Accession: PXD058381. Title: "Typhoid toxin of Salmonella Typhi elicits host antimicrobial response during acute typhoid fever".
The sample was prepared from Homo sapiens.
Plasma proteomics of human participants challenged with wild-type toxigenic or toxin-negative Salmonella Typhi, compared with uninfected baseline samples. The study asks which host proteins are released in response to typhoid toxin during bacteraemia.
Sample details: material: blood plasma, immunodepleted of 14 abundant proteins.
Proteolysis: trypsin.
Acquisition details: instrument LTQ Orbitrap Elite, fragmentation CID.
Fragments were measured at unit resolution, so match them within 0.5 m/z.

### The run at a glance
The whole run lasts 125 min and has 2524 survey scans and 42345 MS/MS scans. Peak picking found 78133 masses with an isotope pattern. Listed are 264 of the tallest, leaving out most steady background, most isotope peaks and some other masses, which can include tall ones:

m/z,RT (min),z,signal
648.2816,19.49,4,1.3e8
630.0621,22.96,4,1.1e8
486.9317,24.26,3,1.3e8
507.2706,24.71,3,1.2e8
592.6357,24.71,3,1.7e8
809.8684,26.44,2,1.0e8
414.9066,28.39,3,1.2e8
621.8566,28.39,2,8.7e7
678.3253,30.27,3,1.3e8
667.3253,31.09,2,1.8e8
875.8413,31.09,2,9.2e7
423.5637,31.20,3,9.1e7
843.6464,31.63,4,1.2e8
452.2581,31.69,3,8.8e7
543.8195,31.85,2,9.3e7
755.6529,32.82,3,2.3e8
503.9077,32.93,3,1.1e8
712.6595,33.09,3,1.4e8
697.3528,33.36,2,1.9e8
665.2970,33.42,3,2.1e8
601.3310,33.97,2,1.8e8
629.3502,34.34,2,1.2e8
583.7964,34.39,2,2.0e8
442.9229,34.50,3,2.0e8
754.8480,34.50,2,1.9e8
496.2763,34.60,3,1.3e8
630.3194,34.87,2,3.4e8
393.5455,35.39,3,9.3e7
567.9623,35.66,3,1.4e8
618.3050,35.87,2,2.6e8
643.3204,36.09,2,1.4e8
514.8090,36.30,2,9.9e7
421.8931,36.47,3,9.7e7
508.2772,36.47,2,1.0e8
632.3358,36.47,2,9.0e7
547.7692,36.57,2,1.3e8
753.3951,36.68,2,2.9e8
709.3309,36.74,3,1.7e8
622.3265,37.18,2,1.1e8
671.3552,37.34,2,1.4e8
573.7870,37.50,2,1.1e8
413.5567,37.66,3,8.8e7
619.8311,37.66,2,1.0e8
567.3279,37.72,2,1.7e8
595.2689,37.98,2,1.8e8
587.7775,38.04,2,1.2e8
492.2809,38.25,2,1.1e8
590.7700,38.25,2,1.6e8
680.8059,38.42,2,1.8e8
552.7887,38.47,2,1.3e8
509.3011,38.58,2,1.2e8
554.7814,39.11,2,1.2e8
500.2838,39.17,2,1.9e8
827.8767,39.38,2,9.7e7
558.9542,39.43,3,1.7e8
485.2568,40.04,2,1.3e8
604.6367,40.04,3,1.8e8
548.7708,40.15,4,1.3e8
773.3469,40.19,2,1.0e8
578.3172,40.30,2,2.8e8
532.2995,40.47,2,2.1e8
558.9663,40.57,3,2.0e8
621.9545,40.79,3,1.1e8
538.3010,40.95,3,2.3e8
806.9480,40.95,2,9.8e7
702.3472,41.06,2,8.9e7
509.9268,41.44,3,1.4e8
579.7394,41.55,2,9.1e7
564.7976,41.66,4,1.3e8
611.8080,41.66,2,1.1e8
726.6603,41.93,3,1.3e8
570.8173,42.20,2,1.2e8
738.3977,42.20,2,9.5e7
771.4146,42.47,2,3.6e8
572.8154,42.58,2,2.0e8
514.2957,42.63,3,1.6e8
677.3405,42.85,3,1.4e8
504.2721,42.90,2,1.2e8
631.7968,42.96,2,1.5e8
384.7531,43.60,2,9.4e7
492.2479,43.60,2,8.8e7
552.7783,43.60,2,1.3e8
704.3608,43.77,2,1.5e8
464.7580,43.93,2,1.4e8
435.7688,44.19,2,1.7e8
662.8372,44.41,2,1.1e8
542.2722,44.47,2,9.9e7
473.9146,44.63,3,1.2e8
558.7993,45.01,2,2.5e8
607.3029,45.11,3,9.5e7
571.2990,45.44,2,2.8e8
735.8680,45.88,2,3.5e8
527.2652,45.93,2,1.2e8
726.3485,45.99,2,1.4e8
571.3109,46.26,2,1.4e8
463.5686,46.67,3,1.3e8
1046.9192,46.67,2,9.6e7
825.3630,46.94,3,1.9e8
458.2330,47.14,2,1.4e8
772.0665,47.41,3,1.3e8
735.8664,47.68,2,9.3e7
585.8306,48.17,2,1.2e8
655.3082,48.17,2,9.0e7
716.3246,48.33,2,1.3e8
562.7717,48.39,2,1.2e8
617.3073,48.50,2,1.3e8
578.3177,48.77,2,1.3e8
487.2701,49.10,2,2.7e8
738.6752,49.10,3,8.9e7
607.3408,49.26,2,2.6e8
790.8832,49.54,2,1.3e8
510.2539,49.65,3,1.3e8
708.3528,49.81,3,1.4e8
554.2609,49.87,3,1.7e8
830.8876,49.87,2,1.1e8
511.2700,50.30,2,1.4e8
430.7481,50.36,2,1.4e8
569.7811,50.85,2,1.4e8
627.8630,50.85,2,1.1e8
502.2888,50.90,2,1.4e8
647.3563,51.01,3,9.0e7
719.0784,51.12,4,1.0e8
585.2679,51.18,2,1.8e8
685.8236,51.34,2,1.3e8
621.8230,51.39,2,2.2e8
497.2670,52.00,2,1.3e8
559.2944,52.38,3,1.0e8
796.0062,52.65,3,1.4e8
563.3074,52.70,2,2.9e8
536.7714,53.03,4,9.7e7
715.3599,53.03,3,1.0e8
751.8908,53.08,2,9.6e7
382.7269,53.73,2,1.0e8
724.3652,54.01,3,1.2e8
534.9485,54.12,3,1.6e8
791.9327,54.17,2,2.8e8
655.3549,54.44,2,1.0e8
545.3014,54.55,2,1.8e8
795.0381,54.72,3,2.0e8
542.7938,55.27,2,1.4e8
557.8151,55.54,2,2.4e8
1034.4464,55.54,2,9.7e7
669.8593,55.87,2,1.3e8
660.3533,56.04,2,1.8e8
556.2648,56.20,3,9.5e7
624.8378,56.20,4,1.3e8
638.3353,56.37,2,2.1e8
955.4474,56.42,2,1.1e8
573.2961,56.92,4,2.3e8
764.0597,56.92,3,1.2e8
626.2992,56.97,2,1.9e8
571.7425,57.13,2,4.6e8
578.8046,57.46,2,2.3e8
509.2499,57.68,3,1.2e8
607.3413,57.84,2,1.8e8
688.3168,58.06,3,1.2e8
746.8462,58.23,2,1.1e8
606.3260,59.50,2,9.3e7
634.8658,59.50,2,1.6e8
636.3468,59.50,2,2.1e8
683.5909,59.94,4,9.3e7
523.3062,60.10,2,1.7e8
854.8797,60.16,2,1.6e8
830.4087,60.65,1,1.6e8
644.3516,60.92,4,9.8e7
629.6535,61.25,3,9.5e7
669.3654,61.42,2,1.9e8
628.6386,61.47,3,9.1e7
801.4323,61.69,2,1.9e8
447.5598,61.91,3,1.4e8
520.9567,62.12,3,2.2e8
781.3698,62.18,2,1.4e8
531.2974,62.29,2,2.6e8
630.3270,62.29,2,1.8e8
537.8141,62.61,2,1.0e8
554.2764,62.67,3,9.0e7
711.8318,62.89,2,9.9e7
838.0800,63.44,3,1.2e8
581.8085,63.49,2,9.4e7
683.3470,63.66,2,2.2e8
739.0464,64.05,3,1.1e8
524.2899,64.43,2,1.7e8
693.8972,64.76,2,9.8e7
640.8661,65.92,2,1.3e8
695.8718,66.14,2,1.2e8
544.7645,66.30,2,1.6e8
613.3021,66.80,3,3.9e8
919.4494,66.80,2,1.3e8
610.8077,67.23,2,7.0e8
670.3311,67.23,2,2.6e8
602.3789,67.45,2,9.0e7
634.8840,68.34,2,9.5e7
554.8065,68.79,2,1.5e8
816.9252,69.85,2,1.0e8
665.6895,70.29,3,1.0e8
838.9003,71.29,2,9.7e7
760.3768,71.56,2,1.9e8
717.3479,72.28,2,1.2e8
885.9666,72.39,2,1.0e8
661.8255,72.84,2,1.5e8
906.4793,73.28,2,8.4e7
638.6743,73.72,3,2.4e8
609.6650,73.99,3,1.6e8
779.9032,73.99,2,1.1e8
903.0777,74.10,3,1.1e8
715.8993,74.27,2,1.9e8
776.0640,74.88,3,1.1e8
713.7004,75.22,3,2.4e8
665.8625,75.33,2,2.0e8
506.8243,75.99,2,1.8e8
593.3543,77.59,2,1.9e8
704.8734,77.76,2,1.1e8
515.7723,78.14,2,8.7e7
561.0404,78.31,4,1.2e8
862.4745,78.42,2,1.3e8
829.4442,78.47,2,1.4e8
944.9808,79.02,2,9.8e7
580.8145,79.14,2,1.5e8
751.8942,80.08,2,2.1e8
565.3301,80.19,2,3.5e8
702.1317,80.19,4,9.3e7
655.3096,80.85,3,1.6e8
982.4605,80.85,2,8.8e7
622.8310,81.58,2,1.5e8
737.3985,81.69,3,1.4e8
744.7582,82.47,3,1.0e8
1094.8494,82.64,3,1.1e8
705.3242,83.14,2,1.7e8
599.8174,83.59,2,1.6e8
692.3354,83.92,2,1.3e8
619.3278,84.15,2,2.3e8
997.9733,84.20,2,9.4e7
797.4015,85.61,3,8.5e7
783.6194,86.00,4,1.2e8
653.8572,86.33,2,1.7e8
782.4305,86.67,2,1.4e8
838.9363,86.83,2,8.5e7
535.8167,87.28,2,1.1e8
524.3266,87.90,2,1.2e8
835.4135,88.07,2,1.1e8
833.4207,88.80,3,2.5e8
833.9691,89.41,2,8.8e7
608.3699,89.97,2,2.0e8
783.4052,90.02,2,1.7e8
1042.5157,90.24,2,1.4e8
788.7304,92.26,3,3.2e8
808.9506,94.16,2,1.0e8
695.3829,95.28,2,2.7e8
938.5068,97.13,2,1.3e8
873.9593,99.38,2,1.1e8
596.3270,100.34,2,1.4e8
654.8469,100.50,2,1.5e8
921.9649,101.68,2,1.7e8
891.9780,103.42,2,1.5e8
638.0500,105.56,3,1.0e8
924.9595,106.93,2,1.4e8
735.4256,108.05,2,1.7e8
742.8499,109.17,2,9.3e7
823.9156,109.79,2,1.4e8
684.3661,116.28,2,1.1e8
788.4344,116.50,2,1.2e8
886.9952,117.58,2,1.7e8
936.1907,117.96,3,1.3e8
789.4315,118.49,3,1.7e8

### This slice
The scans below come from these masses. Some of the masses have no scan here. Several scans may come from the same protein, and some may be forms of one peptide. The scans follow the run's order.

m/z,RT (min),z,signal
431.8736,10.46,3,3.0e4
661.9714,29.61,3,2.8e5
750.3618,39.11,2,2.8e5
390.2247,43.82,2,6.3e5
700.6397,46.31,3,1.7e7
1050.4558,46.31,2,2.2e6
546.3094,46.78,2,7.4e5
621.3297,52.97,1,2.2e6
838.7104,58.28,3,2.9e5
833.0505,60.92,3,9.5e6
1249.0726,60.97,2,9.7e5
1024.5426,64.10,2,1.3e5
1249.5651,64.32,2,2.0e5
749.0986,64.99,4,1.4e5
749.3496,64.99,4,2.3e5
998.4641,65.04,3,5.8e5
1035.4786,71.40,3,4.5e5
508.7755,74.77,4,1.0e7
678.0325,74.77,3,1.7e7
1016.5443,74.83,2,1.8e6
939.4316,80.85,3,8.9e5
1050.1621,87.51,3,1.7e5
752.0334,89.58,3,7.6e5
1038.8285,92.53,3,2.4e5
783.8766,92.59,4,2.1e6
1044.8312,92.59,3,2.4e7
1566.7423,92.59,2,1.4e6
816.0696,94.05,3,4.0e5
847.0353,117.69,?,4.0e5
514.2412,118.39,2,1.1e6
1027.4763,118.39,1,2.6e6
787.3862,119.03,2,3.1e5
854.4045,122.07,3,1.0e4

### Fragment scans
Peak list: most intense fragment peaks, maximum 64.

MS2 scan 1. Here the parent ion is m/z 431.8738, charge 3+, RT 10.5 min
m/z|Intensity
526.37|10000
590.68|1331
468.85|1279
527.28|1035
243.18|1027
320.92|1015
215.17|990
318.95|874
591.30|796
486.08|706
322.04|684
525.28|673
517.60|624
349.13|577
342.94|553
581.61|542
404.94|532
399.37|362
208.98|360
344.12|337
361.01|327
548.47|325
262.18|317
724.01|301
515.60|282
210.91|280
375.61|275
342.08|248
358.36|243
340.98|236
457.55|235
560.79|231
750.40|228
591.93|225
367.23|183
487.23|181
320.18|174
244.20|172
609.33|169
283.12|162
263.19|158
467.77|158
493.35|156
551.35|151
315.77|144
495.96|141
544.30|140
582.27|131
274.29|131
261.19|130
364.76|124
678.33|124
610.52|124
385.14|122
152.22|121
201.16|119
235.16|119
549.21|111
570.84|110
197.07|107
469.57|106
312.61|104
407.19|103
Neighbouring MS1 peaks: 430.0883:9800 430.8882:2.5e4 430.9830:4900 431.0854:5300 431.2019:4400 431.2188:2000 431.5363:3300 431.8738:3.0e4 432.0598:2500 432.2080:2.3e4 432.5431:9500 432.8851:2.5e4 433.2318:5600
First choice: GDAGPAGPKGEPGSP
Chance of being right: 0.85
Matched peaks: 468.85 is b6 or b11++ | 486.08 is y5 | 487.23 is y5 isotope

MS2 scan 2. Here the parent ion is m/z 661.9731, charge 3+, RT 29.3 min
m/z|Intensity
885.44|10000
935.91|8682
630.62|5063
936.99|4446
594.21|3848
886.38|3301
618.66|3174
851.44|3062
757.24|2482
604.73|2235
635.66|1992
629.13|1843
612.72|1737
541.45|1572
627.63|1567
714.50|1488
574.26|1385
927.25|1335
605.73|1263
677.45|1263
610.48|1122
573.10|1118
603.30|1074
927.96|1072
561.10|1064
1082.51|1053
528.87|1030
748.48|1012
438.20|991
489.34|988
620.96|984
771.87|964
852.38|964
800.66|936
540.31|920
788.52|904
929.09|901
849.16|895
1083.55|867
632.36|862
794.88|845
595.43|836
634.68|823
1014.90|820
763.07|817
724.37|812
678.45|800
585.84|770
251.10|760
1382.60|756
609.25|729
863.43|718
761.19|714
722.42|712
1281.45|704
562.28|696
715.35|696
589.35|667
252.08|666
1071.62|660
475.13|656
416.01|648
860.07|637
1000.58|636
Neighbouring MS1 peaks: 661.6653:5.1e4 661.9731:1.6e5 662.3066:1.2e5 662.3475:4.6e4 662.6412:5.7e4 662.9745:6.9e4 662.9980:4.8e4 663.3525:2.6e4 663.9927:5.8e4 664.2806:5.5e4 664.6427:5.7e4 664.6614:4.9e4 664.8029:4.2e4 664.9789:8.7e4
First choice: unidentified

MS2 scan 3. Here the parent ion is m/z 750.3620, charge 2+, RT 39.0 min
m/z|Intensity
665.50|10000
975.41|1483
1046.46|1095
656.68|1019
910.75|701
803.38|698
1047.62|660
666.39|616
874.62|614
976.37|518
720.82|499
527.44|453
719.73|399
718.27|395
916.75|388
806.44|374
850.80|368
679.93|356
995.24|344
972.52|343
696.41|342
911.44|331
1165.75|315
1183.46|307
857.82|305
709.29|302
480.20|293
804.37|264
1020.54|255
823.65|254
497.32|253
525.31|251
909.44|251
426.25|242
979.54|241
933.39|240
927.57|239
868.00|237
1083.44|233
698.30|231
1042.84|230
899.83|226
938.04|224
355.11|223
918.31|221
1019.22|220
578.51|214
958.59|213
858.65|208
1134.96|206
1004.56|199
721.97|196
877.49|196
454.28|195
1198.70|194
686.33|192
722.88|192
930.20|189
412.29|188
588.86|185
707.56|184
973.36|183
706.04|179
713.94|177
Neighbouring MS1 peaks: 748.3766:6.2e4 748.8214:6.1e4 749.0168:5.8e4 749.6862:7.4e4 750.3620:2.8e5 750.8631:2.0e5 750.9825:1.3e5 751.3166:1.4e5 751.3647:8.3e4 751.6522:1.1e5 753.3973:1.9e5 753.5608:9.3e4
First choice: GLP[Oxidation]GLAGDHGEFGEK
Chance of being right: 0.70
Matched peaks: 426.25 is a5 | 480.20 is y4 | 497.32 is a6 | 525.31 is b6 | 656.68 is y13-H2O++ or y13-NH3++ | 665.50 is y13++ | 803.38 is y7 | 804.37 is y7 isotope | 806.44 is a9 | 918.31 is y8 | 975.41 is y9 | 976.37 is y9 isotope | 1020.54 is b11 | 1046.46 is y10 | 1047.62 is y10 isotope

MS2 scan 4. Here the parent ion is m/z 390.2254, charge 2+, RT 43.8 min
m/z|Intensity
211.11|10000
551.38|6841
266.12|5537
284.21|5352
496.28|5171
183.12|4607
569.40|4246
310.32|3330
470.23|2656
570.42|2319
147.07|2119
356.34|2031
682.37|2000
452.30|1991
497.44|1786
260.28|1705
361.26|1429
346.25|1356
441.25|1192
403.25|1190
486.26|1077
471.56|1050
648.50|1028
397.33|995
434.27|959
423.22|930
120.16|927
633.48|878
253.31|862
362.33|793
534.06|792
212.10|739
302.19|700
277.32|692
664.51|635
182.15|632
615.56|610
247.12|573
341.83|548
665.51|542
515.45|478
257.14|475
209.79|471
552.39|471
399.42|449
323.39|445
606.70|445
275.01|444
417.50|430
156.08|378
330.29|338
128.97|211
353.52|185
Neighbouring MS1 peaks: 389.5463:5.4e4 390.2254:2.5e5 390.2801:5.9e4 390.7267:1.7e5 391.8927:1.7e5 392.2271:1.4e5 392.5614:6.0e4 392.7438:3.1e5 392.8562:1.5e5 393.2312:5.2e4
First choice: PLVADHK
Chance of being right: 0.99
Matched peaks: 147.07 is y1 | 183.12 is a2 | 211.11 is b2 | 266.12 is y2-H2O | 284.21 is y2 | 310.32 is b3 | 341.83 is y6++ | 470.23 is y4 | 496.28 is b5 | 497.44 is b5 isotope | 569.40 is y5 | 633.48 is b6 | 682.37 is y6

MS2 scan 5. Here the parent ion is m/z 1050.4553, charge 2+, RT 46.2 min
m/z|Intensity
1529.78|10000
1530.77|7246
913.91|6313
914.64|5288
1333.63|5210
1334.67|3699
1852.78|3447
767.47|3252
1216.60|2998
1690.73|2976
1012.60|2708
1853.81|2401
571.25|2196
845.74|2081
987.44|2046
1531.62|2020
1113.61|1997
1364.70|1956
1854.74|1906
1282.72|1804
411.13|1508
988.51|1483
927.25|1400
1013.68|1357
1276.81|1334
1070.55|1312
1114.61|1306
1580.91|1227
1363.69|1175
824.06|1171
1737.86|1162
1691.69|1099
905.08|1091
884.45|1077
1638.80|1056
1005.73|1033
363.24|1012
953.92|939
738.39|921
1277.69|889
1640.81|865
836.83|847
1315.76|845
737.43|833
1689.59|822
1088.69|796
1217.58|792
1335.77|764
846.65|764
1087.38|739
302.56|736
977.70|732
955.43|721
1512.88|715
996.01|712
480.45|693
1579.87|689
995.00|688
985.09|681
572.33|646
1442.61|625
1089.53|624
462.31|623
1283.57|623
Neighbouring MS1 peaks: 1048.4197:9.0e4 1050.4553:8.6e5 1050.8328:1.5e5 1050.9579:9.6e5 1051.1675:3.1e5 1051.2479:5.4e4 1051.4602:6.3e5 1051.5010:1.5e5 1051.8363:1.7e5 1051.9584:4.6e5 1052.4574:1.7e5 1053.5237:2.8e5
First choice: LC[Carbamidomethyl]HC[Carbamidomethyl]PVGYTGAFC[Carbamidomethyl]DVDTK
Chance of being right: 0.99
Matched peaks: 363.24 is y3 | 411.13 is b3 | 462.31 is y4 | 571.25 is b4 | 572.33 is b4 isotope | 737.43 is y6 | 767.47 is b6 | 845.74 is y15++ | 884.45 is y7 | 905.08 is y16-H2O++ | 913.91 is y16++ | 927.25 is b16++ | 955.43 is y8 | 977.70 is b17++ | 985.09 is y17-H2O++ | 987.44 is b8 | 988.51 is b8 isotope | 1012.60 is y9 | 1013.68 is y9 isotope | 1070.55 is b9-H2O | 1088.69 is b9 | 1089.53 is b9 isotope | 1113.61 is y10 | 1114.61 is y10 isotope | 1216.60 is b11 | 1217.58 is b11 isotope | 1276.81 is y11 | 1277.69 is y11 isotope | 1315.76 is y12-H2O | 1333.63 is y12 | 1334.67 is y12 isotope | 1363.69 is b12 | 1512.88 is y14-NH3 | 1529.78 is y14 | 1530.77 is y14 isotope | 1638.80 is b14 | 1689.59 is y15 | 1737.86 is b15 | 1852.78 is b16 | 1853.81 is b16 isotope

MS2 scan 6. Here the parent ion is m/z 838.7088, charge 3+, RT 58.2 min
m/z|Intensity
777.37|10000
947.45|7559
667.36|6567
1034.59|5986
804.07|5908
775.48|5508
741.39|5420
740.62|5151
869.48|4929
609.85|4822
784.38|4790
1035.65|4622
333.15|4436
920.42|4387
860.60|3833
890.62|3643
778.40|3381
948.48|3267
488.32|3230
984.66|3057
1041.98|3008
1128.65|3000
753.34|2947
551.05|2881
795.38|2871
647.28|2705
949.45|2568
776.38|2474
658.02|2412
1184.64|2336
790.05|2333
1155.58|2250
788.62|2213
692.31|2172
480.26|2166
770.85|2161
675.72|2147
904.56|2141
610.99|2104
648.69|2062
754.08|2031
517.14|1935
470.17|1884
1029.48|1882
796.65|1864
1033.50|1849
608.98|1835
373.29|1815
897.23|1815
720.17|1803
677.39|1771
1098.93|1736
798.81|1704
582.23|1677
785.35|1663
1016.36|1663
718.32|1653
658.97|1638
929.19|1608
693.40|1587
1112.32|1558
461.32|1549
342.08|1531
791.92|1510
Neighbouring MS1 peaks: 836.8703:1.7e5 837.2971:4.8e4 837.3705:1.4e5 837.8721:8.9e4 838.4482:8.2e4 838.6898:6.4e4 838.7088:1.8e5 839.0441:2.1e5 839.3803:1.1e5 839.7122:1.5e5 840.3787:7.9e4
First choice: M[Oxidation]GIQHAYSENADFSGLTEDN[Deamidated]GLK
Chance of being right: 0.95
Matched peaks: 609.85 is b11++ | 648.69 is y12++ | 667.36 is b12++ | 770.85 is y21+++ | 777.37 is y7 | 778.40 is y7 isotope | 784.38 is b14++ | 790.05 is y22+++ | 860.60 is b16-H2O++ | 869.48 is b16++ | 890.62 is y8 | 904.56 is b8 | 947.45 is y9 | 948.48 is y9 isotope | 984.66 is b18++ | 1033.50 is b9 | 1034.59 is y10 | 1035.65 is y10 isotope | 1041.98 is b19++ | 1098.93 is y20++ | 1155.58 is y21++

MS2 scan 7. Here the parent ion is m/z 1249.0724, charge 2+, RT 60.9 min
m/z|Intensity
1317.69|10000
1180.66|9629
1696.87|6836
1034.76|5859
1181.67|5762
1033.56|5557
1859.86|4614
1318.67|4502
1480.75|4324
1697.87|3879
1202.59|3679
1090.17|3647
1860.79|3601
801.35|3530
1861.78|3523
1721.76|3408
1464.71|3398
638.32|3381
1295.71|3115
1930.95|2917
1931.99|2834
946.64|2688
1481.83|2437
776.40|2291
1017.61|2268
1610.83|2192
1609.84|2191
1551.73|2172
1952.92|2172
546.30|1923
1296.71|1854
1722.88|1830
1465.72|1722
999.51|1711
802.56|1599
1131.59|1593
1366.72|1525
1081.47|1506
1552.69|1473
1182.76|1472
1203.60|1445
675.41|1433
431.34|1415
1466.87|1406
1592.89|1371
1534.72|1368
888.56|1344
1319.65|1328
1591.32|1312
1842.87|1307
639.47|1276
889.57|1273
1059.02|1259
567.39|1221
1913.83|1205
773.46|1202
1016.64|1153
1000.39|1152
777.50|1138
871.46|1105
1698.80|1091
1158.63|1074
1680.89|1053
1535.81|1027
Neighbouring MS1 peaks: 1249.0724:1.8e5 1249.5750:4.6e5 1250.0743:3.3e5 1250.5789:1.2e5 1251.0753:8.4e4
First choice: MGIQHAYSENADFSGLTEDNGLK
Chance of being right: 0.99
Matched peaks: 431.34 is y4 | 546.30 is y5 | 567.39 is b5 | 638.32 is b6 | 639.47 is b6 isotope | 675.41 is y6 | 773.46 is a7 | 776.40 is y7 | 777.50 is y7 isotope | 801.35 is b7 | 871.46 is b8-NH3 | 888.56 is b8 | 889.57 is y8 | 946.64 is y9 | 999.51 is b9-H2O | 1016.64 is y10-NH3 | 1017.61 is b9 | 1033.56 is y10 | 1034.76 is y19++ | 1131.59 is b10 | 1180.66 is y11 | 1181.67 is y11 isotope | 1202.59 is b11 | 1203.60 is b11 isotope | 1295.71 is y12 | 1296.71 is y12 isotope | 1317.69 is b12 | 1318.67 is b12 isotope | 1366.72 is y13 | 1464.71 is b13 | 1465.72 is b13 isotope | 1480.75 is y14 | 1481.83 is y14 isotope | 1534.72 is b14-NH3 | 1535.81 is b14-NH3 isotope | 1551.73 is b14 | 1552.69 is b14 isotope | 1609.84 is y15 | 1610.83 is y15 isotope | 1696.87 is y16 | 1697.87 is y16 isotope | 1721.76 is b16 | 1722.88 is b16 isotope | 1842.87 is y17-NH3 | 1859.86 is y17 | 1860.79 is y17 isotope | 1913.83 is y18-NH3 | 1930.95 is y18 | 1931.99 is y18 isotope

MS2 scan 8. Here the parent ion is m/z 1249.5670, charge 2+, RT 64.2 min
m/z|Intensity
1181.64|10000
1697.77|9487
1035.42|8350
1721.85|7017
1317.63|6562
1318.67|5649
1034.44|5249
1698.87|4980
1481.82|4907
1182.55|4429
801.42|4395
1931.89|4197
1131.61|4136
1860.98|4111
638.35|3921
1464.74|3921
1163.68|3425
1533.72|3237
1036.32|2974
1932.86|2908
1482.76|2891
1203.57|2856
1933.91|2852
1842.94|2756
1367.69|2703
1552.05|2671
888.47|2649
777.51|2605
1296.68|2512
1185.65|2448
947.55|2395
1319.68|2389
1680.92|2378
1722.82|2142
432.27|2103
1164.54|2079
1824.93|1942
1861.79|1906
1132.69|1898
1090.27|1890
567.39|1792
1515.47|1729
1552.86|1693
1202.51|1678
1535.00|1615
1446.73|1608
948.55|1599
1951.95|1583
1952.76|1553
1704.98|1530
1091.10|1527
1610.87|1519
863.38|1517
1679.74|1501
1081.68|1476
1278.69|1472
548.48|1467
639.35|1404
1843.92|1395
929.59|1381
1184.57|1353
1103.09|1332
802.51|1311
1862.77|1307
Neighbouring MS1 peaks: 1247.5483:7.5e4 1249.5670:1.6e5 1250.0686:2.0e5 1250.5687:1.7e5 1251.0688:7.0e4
Relative to scan 7, this peptide measures about 0.99 Da heavier. Shared peaks include that scan's b6, b7, b8, b10, b11, b12, b13 and b16.
First choice: MGIQHAYSENADFSGLTEDN[Deamidated]GLK
Chance of being right: 0.90
Matched peaks: 432.27 is y4 | 567.39 is b5 | 638.35 is b6 | 639.35 is b6 isotope | 777.51 is y7 | 801.42 is b7 | 802.51 is b7 isotope | 888.47 is b8 | 929.59 is y9-H2O | 947.55 is y9 | 948.55 is y9 isotope | 1034.44 is y10 | 1035.42 is y19++ | 1131.61 is b10 | 1132.69 is b10 isotope | 1181.64 is y11 | 1182.55 is y11 isotope | 1184.57 is b11-H2O | 1185.65 is b11-NH3 | 1202.51 is b11 | 1278.69 is y12-H2O | 1296.68 is y12 | 1317.63 is b12 | 1318.67 is b12 isotope | 1367.69 is y13 | 1446.73 is b13-H2O | 1464.74 is b13 | 1481.82 is y14 | 1482.76 is y14 isotope | 1533.72 is b14-H2O | 1610.87 is y15 | 1679.74 is y16-H2O | 1697.77 is y16 | 1698.87 is y16 isotope | 1721.85 is b16 | 1722.82 is b16 isotope | 1842.94 is y17-H2O | 1843.92 is y17-H2O isotope | 1860.98 is y17 | 1861.79 is y17 isotope | 1931.89 is y18 | 1932.86 is y18 isotope | 1951.95 is b18 | 1952.76 is b18 isotope

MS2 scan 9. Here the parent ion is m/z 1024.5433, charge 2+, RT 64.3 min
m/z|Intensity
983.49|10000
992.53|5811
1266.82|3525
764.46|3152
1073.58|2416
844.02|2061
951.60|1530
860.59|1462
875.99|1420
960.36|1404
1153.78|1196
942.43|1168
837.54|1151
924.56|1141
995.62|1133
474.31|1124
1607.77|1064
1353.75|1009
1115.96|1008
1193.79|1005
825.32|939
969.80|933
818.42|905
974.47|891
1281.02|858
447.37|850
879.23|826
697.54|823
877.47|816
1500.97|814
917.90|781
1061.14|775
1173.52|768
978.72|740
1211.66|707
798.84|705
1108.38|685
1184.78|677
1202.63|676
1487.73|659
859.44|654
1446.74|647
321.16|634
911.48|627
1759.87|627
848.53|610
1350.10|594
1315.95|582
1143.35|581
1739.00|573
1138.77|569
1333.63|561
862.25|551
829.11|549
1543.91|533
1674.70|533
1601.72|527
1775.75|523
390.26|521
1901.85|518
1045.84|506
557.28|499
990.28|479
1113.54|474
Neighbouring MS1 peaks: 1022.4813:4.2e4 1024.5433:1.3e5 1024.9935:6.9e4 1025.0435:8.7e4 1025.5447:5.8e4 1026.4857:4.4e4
First choice: EPAHLM[Oxidation]SLFGGKPMIIYK
Chance of being right: 0.99
Matched peaks: 764.46 is y6 | 875.99 is y15++ | 877.47 is b8-H2O | 911.48 is y16++ | 960.36 is y17++ | 1138.77 is b11-H2O | 1153.78 is y10 | 1266.82 is y11 | 1353.75 is y12 | 1500.97 is y13 | 1607.77 is b15-H2O | 1739.00 is b16

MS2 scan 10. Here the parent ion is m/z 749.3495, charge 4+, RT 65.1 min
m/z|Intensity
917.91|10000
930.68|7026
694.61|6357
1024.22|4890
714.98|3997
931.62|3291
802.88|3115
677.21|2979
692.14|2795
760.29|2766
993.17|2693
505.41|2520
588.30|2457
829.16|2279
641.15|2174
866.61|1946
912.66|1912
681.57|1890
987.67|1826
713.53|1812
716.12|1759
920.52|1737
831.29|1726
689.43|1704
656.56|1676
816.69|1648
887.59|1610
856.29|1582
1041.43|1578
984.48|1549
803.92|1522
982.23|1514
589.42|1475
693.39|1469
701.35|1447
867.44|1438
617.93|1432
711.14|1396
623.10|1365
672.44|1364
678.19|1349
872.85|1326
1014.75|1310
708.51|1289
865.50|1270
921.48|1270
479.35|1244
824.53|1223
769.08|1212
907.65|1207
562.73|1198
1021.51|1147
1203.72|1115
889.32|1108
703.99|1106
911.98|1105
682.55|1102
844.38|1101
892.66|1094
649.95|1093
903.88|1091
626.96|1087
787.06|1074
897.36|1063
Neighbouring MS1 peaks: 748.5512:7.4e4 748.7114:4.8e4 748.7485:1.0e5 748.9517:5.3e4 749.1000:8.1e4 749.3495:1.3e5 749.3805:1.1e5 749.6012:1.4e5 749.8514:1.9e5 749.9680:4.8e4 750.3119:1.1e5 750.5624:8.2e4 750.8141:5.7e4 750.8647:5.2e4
First choice: VQNHC[Carbamidomethyl]QEPYYQAAAAGALTC[Carbamidomethyl]ATPGTWK picked at isotope +1
Chance of being right: 0.70
Runners-up: VQN[Deamidated]HC[Carbamidomethyl]QEPYYQAAAAGALTC[Carbamidomethyl]ATPGTWK (0.10)
Deamidation and a 13C precursor both add about 1 Da.
Matched peaks for the first candidate: 479.35 is b4 | 588.30 is y5 | 689.43 is y6 | 760.29 is y7 | 866.61 is b15++ | 920.52 is y8 | 921.48 is y8 isotope | 930.68 is b17++ | 1021.51 is y9 | 1203.72 is b22++

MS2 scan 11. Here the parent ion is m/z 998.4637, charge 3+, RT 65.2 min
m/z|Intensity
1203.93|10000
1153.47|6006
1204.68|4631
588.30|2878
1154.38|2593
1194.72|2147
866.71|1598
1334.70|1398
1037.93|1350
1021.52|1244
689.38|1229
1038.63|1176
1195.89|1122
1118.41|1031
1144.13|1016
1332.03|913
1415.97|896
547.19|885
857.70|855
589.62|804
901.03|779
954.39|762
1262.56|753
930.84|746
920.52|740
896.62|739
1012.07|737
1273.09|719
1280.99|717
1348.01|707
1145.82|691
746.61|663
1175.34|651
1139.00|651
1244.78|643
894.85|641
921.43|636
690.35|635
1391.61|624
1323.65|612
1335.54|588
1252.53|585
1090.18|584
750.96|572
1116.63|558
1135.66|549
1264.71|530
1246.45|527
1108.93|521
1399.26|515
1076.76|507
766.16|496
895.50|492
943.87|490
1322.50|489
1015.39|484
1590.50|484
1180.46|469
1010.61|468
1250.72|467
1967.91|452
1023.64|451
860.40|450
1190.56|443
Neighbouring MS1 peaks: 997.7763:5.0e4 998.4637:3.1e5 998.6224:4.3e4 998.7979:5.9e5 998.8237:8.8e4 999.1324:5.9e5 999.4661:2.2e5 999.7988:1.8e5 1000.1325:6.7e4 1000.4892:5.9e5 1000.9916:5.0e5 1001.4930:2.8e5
First choice: VQNHC[Carbamidomethyl]QEPYYQAAAAGALTC[Carbamidomethyl]ATPGTWK
Chance of being right: 0.90
Matched peaks: 588.30 is y5 | 689.38 is y6 | 690.35 is y6 isotope | 857.70 is b15-H2O++ or b15-NH3++ | 866.71 is b15++ | 894.85 is b16++ | 920.52 is y8 | 1021.52 is y9 | 1037.93 is b19++ | 1116.63 is y10-H2O | 1144.13 is b21-H2O++ | 1153.47 is b21++ | 1194.72 is b22-H2O++ | 1203.93 is b22++ | 1262.56 is y12

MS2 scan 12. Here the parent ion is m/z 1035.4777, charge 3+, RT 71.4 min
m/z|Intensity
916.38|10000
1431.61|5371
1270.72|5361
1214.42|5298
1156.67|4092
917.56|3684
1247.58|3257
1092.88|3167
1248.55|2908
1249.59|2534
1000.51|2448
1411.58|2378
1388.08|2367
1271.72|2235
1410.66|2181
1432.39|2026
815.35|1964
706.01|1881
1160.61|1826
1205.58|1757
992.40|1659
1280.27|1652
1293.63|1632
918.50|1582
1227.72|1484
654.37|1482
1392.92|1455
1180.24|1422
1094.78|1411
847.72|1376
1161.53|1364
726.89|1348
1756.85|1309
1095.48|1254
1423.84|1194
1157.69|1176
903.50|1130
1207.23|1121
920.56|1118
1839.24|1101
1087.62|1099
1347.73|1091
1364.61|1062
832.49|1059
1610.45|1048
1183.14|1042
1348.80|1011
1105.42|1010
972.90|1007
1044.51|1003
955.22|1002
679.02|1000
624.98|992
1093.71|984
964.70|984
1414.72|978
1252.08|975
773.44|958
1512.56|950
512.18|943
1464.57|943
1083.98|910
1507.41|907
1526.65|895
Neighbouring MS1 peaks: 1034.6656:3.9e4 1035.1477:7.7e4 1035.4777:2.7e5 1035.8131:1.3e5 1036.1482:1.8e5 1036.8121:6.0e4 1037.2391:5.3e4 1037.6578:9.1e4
First choice: MKIGSGFLSGGGGTGSSGGSGSGGGGSGGGGGGGSSGRR picked at isotope +2
Chance of being right: 0.35
Runners-up: ELSSFIDKGQELC[Carbamidomethyl]ADYSENTFTEYKK picked at isotope +2 (0.10)
More than one peptide fits the precursor and some of the fragments.
Matched peaks for the first candidate: 654.37 is b15++ | 773.44 is y9-NH3 | 903.50 is b9-H2O | 1105.42 is y14 | 1156.67 is b30++ | 1214.42 is b32++ | 1270.72 is b34++ | 1293.63 is y34++ | 1464.57 is b38++ or b17-NH3

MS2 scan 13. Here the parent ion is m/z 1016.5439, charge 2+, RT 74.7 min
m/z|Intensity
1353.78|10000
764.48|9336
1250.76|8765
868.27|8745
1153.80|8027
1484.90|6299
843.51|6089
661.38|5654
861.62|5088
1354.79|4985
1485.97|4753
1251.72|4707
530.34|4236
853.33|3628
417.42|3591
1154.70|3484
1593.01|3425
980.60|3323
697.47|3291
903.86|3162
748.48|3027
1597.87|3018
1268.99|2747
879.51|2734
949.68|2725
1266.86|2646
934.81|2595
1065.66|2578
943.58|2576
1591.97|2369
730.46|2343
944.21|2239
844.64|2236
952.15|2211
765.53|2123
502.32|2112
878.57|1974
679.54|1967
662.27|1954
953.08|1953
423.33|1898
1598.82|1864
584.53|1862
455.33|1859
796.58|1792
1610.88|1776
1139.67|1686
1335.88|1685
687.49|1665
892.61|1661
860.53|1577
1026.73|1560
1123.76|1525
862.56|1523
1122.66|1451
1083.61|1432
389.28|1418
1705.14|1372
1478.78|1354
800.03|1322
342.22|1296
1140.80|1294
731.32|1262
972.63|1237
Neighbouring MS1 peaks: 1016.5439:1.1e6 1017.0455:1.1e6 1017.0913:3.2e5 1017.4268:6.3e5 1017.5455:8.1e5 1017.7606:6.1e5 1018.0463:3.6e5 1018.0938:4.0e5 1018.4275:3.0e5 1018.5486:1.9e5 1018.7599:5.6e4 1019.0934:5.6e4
Compared with scan 9, the neutral mass is about 16.00 Da lighter. The peaks in common include scan 9's y6, y10, y11 and y12. Shifted by that mass, divided by the ion's charge: that scan's y13 to 1484.90, y15++ to 868.27, y16++ to 903.86, y17++ to 952.15.
First choice: EPAHLMSLFGGKPMIIYK
Chance of being right: 0.99
Matched peaks: 423.33 is y3 | 530.34 is b5-H2O | 661.38 is b6-H2O | 662.27 is b6-H2O isotope | 679.54 is b6 | 748.48 is b7-H2O | 764.48 is y6 | 765.53 is y6 isotope | 861.62 is b8-H2O | 862.56 is b8-H2O isotope | 868.27 is y15++ | 879.51 is b8 | 892.61 is y7 | 903.86 is y16++ | 949.68 is y8 | 952.15 is y17++ | 1026.73 is b9 | 1065.66 is b10-H2O | 1083.61 is b10 | 1122.66 is b11-H2O | 1153.80 is y10 | 1154.70 is y10 isotope | 1250.76 is b12-H2O | 1251.72 is b12-H2O isotope | 1266.86 is y11 | 1335.88 is y12-H2O | 1353.78 is y12 | 1354.79 is y12 isotope | 1478.78 is b14-H2O | 1484.90 is y13 | 1485.97 is y13 isotope | 1591.97 is b15-H2O | 1597.87 is y14 | 1598.82 is y14 isotope

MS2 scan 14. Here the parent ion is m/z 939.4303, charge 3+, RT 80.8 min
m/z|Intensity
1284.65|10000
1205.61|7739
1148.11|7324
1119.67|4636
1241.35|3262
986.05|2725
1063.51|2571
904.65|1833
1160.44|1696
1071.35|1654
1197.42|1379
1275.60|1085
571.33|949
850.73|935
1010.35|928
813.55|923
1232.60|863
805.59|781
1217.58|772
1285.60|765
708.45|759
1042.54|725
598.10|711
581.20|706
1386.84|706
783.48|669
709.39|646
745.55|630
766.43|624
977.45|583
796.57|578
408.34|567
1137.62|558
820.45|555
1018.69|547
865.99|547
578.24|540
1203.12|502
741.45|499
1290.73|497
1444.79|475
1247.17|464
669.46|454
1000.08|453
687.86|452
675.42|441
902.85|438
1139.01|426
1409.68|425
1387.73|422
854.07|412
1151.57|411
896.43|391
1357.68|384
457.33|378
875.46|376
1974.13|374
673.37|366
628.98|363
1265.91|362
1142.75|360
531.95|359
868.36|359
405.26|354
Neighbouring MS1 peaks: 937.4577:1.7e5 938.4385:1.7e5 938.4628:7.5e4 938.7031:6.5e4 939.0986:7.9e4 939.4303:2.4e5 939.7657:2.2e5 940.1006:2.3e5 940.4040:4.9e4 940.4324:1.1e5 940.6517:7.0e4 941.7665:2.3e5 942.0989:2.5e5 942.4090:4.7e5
First choice: KIGSGFLSGGGGTGSSGGSGSGGGGSGGGGGGGSSGR picked at isotope +1
Chance of being right: 0.30
Matched peaks: 673.37 is y9-H2O | 805.59 is y11 | 820.45 is y23++ | 875.46 is y12-NH3 | 904.65 is b10 | 1018.69 is b12 | 1063.51 is y15 | 1119.67 is b13 | 1148.11 is b31++ | 1205.61 is b33++

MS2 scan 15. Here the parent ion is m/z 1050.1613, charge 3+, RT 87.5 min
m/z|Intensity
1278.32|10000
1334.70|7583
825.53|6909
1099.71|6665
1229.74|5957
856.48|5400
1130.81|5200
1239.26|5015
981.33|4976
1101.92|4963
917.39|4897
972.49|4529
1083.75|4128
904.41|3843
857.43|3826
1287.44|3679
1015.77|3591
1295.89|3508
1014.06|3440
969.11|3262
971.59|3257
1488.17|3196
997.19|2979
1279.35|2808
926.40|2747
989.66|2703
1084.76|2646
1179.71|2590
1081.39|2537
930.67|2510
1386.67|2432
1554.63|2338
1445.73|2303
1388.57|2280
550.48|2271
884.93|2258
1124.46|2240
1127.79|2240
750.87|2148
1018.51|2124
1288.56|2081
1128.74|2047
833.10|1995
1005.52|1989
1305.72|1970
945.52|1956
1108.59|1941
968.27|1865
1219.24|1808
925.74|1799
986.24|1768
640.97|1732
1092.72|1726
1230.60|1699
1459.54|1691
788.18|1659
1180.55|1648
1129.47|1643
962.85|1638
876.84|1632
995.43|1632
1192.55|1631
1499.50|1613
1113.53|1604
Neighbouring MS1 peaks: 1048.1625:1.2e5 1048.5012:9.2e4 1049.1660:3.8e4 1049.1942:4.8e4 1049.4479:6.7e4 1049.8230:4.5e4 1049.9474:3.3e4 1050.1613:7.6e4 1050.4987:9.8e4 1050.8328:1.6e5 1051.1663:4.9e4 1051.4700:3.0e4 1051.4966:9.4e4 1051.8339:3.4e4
First choice: unidentified

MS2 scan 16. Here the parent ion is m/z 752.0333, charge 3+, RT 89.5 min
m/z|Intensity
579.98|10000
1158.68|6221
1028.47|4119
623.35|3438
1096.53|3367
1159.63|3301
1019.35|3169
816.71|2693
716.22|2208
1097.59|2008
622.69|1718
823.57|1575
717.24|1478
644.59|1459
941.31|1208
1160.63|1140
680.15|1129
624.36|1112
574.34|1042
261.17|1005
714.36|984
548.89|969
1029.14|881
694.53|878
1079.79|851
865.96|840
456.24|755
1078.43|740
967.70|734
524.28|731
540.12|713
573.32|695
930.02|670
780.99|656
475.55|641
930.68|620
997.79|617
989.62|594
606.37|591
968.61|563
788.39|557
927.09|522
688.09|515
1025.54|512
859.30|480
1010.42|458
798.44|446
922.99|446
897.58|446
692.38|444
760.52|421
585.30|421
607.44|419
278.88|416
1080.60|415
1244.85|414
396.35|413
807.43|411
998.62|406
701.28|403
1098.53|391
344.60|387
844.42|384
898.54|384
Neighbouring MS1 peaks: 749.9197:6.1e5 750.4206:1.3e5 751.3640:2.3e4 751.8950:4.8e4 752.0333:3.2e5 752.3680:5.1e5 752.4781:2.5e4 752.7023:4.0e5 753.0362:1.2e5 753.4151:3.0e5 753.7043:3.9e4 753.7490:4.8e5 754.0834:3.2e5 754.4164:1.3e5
First choice: not identified

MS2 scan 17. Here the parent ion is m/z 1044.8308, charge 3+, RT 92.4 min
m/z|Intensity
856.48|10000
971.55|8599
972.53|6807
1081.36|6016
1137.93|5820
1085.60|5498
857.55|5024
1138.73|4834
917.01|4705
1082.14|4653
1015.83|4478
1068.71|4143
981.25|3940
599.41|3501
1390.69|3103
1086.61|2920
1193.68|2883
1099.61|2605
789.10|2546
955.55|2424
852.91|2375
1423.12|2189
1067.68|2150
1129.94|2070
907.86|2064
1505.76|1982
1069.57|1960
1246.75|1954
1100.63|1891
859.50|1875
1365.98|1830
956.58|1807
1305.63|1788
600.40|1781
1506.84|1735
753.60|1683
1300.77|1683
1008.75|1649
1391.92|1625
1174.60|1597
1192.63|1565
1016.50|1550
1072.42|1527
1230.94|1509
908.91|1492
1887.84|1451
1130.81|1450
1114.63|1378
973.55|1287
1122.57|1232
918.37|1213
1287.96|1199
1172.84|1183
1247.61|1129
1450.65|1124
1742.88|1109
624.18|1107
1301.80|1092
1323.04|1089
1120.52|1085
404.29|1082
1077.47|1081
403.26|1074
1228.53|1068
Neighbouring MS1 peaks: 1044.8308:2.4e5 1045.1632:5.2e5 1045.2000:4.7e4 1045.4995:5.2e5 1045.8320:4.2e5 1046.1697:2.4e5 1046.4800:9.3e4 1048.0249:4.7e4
First choice: LQETSNWLLSQQQADGSFQDPC[Carbamidomethyl]PVLDR
Chance of being right: 0.99
Matched peaks: 403.26 is y3 | 599.41 is y5 | 600.40 is y5 isotope | 753.60 is y13++ | 789.10 is y14++ | 852.91 is y15++ | 856.48 is y7 | 857.55 is y7 isotope | 859.50 is b7 | 917.01 is y16++ | 955.55 is b8-NH3 | 956.58 is b8-NH3 isotope | 971.55 is y8 | 981.25 is y17++ | 1008.75 is b18-H2O++ | 1067.68 is b9-H2O | 1081.36 is y19++ or b19++ | 1085.60 is b9 | 1086.61 is b9 isotope | 1099.61 is y9 | 1100.63 is y9 isotope | 1137.93 is y20++ | 1228.53 is y10-H2O | 1230.94 is y21++ | 1246.75 is y10 | 1247.61 is y10 isotope | 1287.96 is y22++ | 1300.77 is b11 | 1301.80 is b11 isotope | 1365.98 is b24++ | 1390.69 is y12 | 1505.76 is y13 | 1506.84 is y13 isotope | 1742.88 is b15

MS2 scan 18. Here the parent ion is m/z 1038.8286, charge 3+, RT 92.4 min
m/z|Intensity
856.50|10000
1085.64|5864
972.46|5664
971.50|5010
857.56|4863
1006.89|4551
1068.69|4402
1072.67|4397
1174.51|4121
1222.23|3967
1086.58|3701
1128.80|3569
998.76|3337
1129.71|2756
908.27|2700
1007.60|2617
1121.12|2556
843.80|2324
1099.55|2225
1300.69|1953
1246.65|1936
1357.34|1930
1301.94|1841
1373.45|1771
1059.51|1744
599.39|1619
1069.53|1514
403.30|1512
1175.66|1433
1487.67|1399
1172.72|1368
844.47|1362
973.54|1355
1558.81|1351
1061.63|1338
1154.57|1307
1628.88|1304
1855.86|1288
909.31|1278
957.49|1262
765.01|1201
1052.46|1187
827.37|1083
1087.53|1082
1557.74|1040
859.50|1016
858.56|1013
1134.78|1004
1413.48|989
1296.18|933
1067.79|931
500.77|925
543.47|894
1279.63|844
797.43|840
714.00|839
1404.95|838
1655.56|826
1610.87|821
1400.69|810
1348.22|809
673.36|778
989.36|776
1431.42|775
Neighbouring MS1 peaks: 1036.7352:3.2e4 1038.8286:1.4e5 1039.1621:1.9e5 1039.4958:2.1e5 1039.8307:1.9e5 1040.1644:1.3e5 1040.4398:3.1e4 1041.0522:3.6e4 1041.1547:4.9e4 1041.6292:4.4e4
Compared with scan 17, this peptide measures about 18.01 Da lighter. The peaks in common include scan 17's b9, b11, y3, y5, y7, y8, y9 and y10. Moved by the same mass, divided by the ion's charge: scan 17's y13 to 1487.67, y15++ to 843.80, y16++ to 908.27, y20++ to 1128.80.
First choice: LQETSNWLLSQQQAD[Dehydrated]GSFQDPC[Carbamidomethyl]PVLDR
Chance of being right: 0.75
Runners-up: LQETSNWLLSQQQADGS[Dehydrated]FQDPC[Carbamidomethyl]PVLDR (0.15)
Localization is not certain.
Matched peaks for the first candidate: 403.30 is y3 | 599.39 is y5 | 673.36 is b6 | 843.80 is y15++ | 856.50 is y7 | 857.56 is y7 isotope | 859.50 is b7 | 908.27 is y16++ | 971.50 is y8 | 1072.67 is b19++ | 1085.64 is b9 | 1086.58 is b9 isotope | 1099.55 is y9 | 1121.12 is b20-H2O++ | 1128.80 is y20++ | 1154.57 is b10-H2O | 1172.72 is b10 | 1246.65 is y10 | 1300.69 is b11 | 1413.48 is b25++ | 1487.67 is y13 | 1558.81 is y14

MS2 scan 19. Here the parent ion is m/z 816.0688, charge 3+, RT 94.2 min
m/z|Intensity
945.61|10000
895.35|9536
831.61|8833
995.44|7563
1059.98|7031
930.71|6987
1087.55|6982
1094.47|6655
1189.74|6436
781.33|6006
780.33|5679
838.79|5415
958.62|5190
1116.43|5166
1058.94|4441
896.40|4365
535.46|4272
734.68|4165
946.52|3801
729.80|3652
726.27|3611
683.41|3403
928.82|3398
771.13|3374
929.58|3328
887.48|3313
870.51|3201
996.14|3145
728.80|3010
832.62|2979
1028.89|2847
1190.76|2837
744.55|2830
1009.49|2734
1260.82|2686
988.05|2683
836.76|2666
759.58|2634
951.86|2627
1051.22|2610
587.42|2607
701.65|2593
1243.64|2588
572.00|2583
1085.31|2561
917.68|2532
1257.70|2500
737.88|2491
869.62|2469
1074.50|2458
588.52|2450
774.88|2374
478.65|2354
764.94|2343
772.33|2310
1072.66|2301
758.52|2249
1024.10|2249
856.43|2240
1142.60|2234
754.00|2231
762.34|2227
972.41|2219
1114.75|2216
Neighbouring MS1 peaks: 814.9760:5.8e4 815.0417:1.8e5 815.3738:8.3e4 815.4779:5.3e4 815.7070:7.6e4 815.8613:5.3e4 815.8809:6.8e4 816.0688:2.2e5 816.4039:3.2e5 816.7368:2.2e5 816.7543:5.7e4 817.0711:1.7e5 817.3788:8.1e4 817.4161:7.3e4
First choice: VSN[Ammonia-loss]GAGTMSVSLVADENPFAQGALK
Chance of being right: 0.30
Matched peaks: 535.46 is b12-H2O++ | 587.42 is y6 | 683.41 is b8-H2O | 734.68 is y7 | 780.33 is y15++ | 831.61 is y8 | 832.62 is y8 isotope | 870.51 is b10-NH3 | 887.48 is b10 | 930.71 is b19++ | 945.61 is y9 | 946.52 is y9 isotope | 1058.94 is b22++ | 1085.31 is b23-H2O++ | 1087.55 is b12 | 1094.47 is b23++ | 1189.74 is y11 | 1190.76 is y11 isotope | 1257.70 is b14 | 1260.82 is y12

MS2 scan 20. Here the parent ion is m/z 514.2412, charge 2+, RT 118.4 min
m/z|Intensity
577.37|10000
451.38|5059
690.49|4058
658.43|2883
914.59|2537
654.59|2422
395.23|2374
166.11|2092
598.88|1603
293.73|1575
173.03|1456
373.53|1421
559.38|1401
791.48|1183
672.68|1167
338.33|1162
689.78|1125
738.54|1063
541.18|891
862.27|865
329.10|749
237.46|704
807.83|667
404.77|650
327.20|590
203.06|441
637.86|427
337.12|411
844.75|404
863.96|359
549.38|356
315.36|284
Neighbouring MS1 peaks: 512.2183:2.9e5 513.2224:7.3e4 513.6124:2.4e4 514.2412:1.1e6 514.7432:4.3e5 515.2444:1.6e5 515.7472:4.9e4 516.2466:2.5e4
First choice: DSSTWLTAF
Chance of being right: 0.99
Matched peaks: 166.11 is y1 | 203.06 is b2 | 338.33 is y3 | 451.38 is y4 | 549.38 is a5 | 559.38 is b5-H2O | 577.37 is b5 | 690.49 is b6 | 738.54 is y6 | 791.48 is b7

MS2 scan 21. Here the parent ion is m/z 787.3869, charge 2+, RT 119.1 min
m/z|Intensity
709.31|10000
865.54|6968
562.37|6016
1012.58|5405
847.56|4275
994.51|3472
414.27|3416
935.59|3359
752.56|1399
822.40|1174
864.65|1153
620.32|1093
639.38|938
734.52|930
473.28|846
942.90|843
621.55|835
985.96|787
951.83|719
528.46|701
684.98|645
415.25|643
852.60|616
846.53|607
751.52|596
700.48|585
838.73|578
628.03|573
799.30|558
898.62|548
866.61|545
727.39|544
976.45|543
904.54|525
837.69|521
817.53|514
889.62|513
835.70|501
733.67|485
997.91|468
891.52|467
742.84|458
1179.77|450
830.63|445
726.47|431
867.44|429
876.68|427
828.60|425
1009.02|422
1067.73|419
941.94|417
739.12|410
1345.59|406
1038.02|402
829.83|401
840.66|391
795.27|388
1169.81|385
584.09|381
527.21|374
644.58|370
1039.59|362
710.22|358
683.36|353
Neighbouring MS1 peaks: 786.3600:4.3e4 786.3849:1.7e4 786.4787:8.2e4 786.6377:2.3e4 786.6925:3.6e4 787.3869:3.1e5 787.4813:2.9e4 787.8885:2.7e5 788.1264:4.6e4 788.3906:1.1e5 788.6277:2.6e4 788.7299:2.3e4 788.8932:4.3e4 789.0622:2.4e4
First choice: SIFSGFLLFPDMEA
Chance of being right: 0.90
Matched peaks: 562.37 is y5 | 639.38 is b6 | 709.31 is y6 | 710.22 is y6 isotope | 734.52 is b7-H2O | 752.56 is b7 | 822.40 is y7 | 847.56 is b8-H2O | 865.54 is b8 | 866.61 is b8 isotope | 935.59 is y8 | 994.51 is b9-H2O | 1012.58 is b9

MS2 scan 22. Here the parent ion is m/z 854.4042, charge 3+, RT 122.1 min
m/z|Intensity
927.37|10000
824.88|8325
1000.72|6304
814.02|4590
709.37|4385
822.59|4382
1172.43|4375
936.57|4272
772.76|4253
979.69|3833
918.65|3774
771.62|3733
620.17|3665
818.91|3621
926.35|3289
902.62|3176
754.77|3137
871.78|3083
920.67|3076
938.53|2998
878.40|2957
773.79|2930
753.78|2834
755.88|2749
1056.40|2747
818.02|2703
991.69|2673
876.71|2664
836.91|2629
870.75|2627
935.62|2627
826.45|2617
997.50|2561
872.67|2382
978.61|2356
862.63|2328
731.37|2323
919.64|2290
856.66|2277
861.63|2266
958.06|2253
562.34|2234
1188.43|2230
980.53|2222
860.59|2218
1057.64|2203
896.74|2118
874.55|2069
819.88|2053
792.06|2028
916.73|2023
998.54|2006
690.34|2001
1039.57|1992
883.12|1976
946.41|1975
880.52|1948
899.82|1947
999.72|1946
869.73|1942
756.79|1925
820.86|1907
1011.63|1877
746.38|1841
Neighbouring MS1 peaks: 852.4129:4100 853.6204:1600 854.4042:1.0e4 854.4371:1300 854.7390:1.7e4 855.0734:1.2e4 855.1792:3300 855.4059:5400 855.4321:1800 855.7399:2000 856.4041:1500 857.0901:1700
Relative to scan 21, this peptide measures about 987.43 Da heavier. Shared peaks include scan 21's y5, y6, y7 and y8.
First choice: N[Deamidated]SLLGMEGANSIFSGFLLFPDMEA
Chance of being right: 0.75
Runners-up: NSLLGMEGAN[Deamidated]SIFSGFLLFPDMEA (0.05)
Localization is not certain.
Matched peaks for the first candidate: 562.34 is y5 | 709.37 is y6 | 746.38 is b7 | 814.02 is b16++ | 822.59 is y7 | 870.75 is b17++ | 874.55 is b9 | 927.37 is b18++ | 935.62 is y8 | 1000.72 is b19++ | 1172.43 is b22++ | 1188.43 is b12

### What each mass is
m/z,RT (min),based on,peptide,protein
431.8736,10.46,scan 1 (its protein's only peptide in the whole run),GDAGPAGPKGEPGSP,COL1A1 (rests on one peptide)
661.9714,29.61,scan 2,not assigned,-
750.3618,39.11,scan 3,GLP[Oxidation]GLAGDHGEFGEK (uncertain),"C1QB, if the peptide is right"
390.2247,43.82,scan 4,PLVADHK,HGFAC
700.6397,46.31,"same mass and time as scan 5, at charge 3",LC[Carbamidomethyl]HC[Carbamidomethyl]PVGYTGAFC[Carbamidomethyl]DVDTK,F12
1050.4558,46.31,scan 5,LC[Carbamidomethyl]HC[Carbamidomethyl]PVGYTGAFC[Carbamidomethyl]DVDTK,F12
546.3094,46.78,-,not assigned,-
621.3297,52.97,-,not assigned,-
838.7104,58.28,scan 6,M[Oxidation]GIQHAYSENADFSGLTEDN[Deamidated]GLK,SERPINA7
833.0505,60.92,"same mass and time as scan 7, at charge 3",MGIQHAYSENADFSGLTEDNGLK,SERPINA7
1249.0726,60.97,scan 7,MGIQHAYSENADFSGLTEDNGLK,SERPINA7
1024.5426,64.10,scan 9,EPAHLM[Oxidation]SLFGGKPMIIYK,GSN
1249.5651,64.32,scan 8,MGIQHAYSENADFSGLTEDN[Deamidated]GLK,SERPINA7
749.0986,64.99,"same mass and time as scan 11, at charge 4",VQNHC[Carbamidomethyl]QEPYYQAAAAGALTC[Carbamidomethyl]ATPGTWK,C1RL
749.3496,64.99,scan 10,VQNHC[Carbamidomethyl]QEPYYQAAAAGALTC[Carbamidomethyl]ATPGTWK picked at isotope +1 (uncertain),"C1RL, if the peptide is right"
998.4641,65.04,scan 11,VQNHC[Carbamidomethyl]QEPYYQAAAAGALTC[Carbamidomethyl]ATPGTWK,C1RL
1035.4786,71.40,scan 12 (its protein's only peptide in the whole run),MKIGSGFLSGGGGTGSSGGSGSGGGGSGGGGGGGSSGRR picked at isotope +2 (only a guess),"ZNF281, if the peptide is right (rests on one peptide)"
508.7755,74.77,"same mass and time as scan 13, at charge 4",EPAHLMSLFGGKPMIIYK,GSN
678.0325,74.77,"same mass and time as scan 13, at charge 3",EPAHLMSLFGGKPMIIYK,GSN
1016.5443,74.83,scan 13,EPAHLMSLFGGKPMIIYK,GSN
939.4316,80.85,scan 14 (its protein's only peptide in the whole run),KIGSGFLSGGGGTGSSGGSGSGGGGSGGGGGGGSSGR picked at isotope +1 (only a guess),"ZNF281, if the peptide is right (rests on one peptide)"
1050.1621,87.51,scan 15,not assigned,-
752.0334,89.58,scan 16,not assigned,-
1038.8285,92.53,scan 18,LQETSNWLLSQQQAD[Dehydrated]GSFQDPC[Carbamidomethyl]PVLDR (site uncertain),C4A
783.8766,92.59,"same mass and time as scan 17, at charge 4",LQETSNWLLSQQQADGSFQDPC[Carbamidomethyl]PVLDR,C4A
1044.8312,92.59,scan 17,LQETSNWLLSQQQADGSFQDPC[Carbamidomethyl]PVLDR,C4A
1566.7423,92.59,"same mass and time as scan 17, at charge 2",LQETSNWLLSQQQADGSFQDPC[Carbamidomethyl]PVLDR,C4A
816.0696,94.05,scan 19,VSN[Ammonia-loss]GAGTMSVSLVADENPFAQGALK (only a guess),"GSN, if the peptide is right"
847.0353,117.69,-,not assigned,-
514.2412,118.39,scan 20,DSSTWLTAF,C4A
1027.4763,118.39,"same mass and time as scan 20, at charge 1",DSSTWLTAF,C4A
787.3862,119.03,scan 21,SIFSGFLLFPDMEA,C1QB
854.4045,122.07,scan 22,N[Deamidated]SLLGMEGANSIFSGFLLFPDMEA (uncertain),"C1QB, if the peptide is right"

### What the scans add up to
- Scans 17, 18 and 20: 2 peptides of Complement C4-A (C4A, P0C0L4). These scans cover residues 1073-1081 and 1100-1126 of its 1744 residues.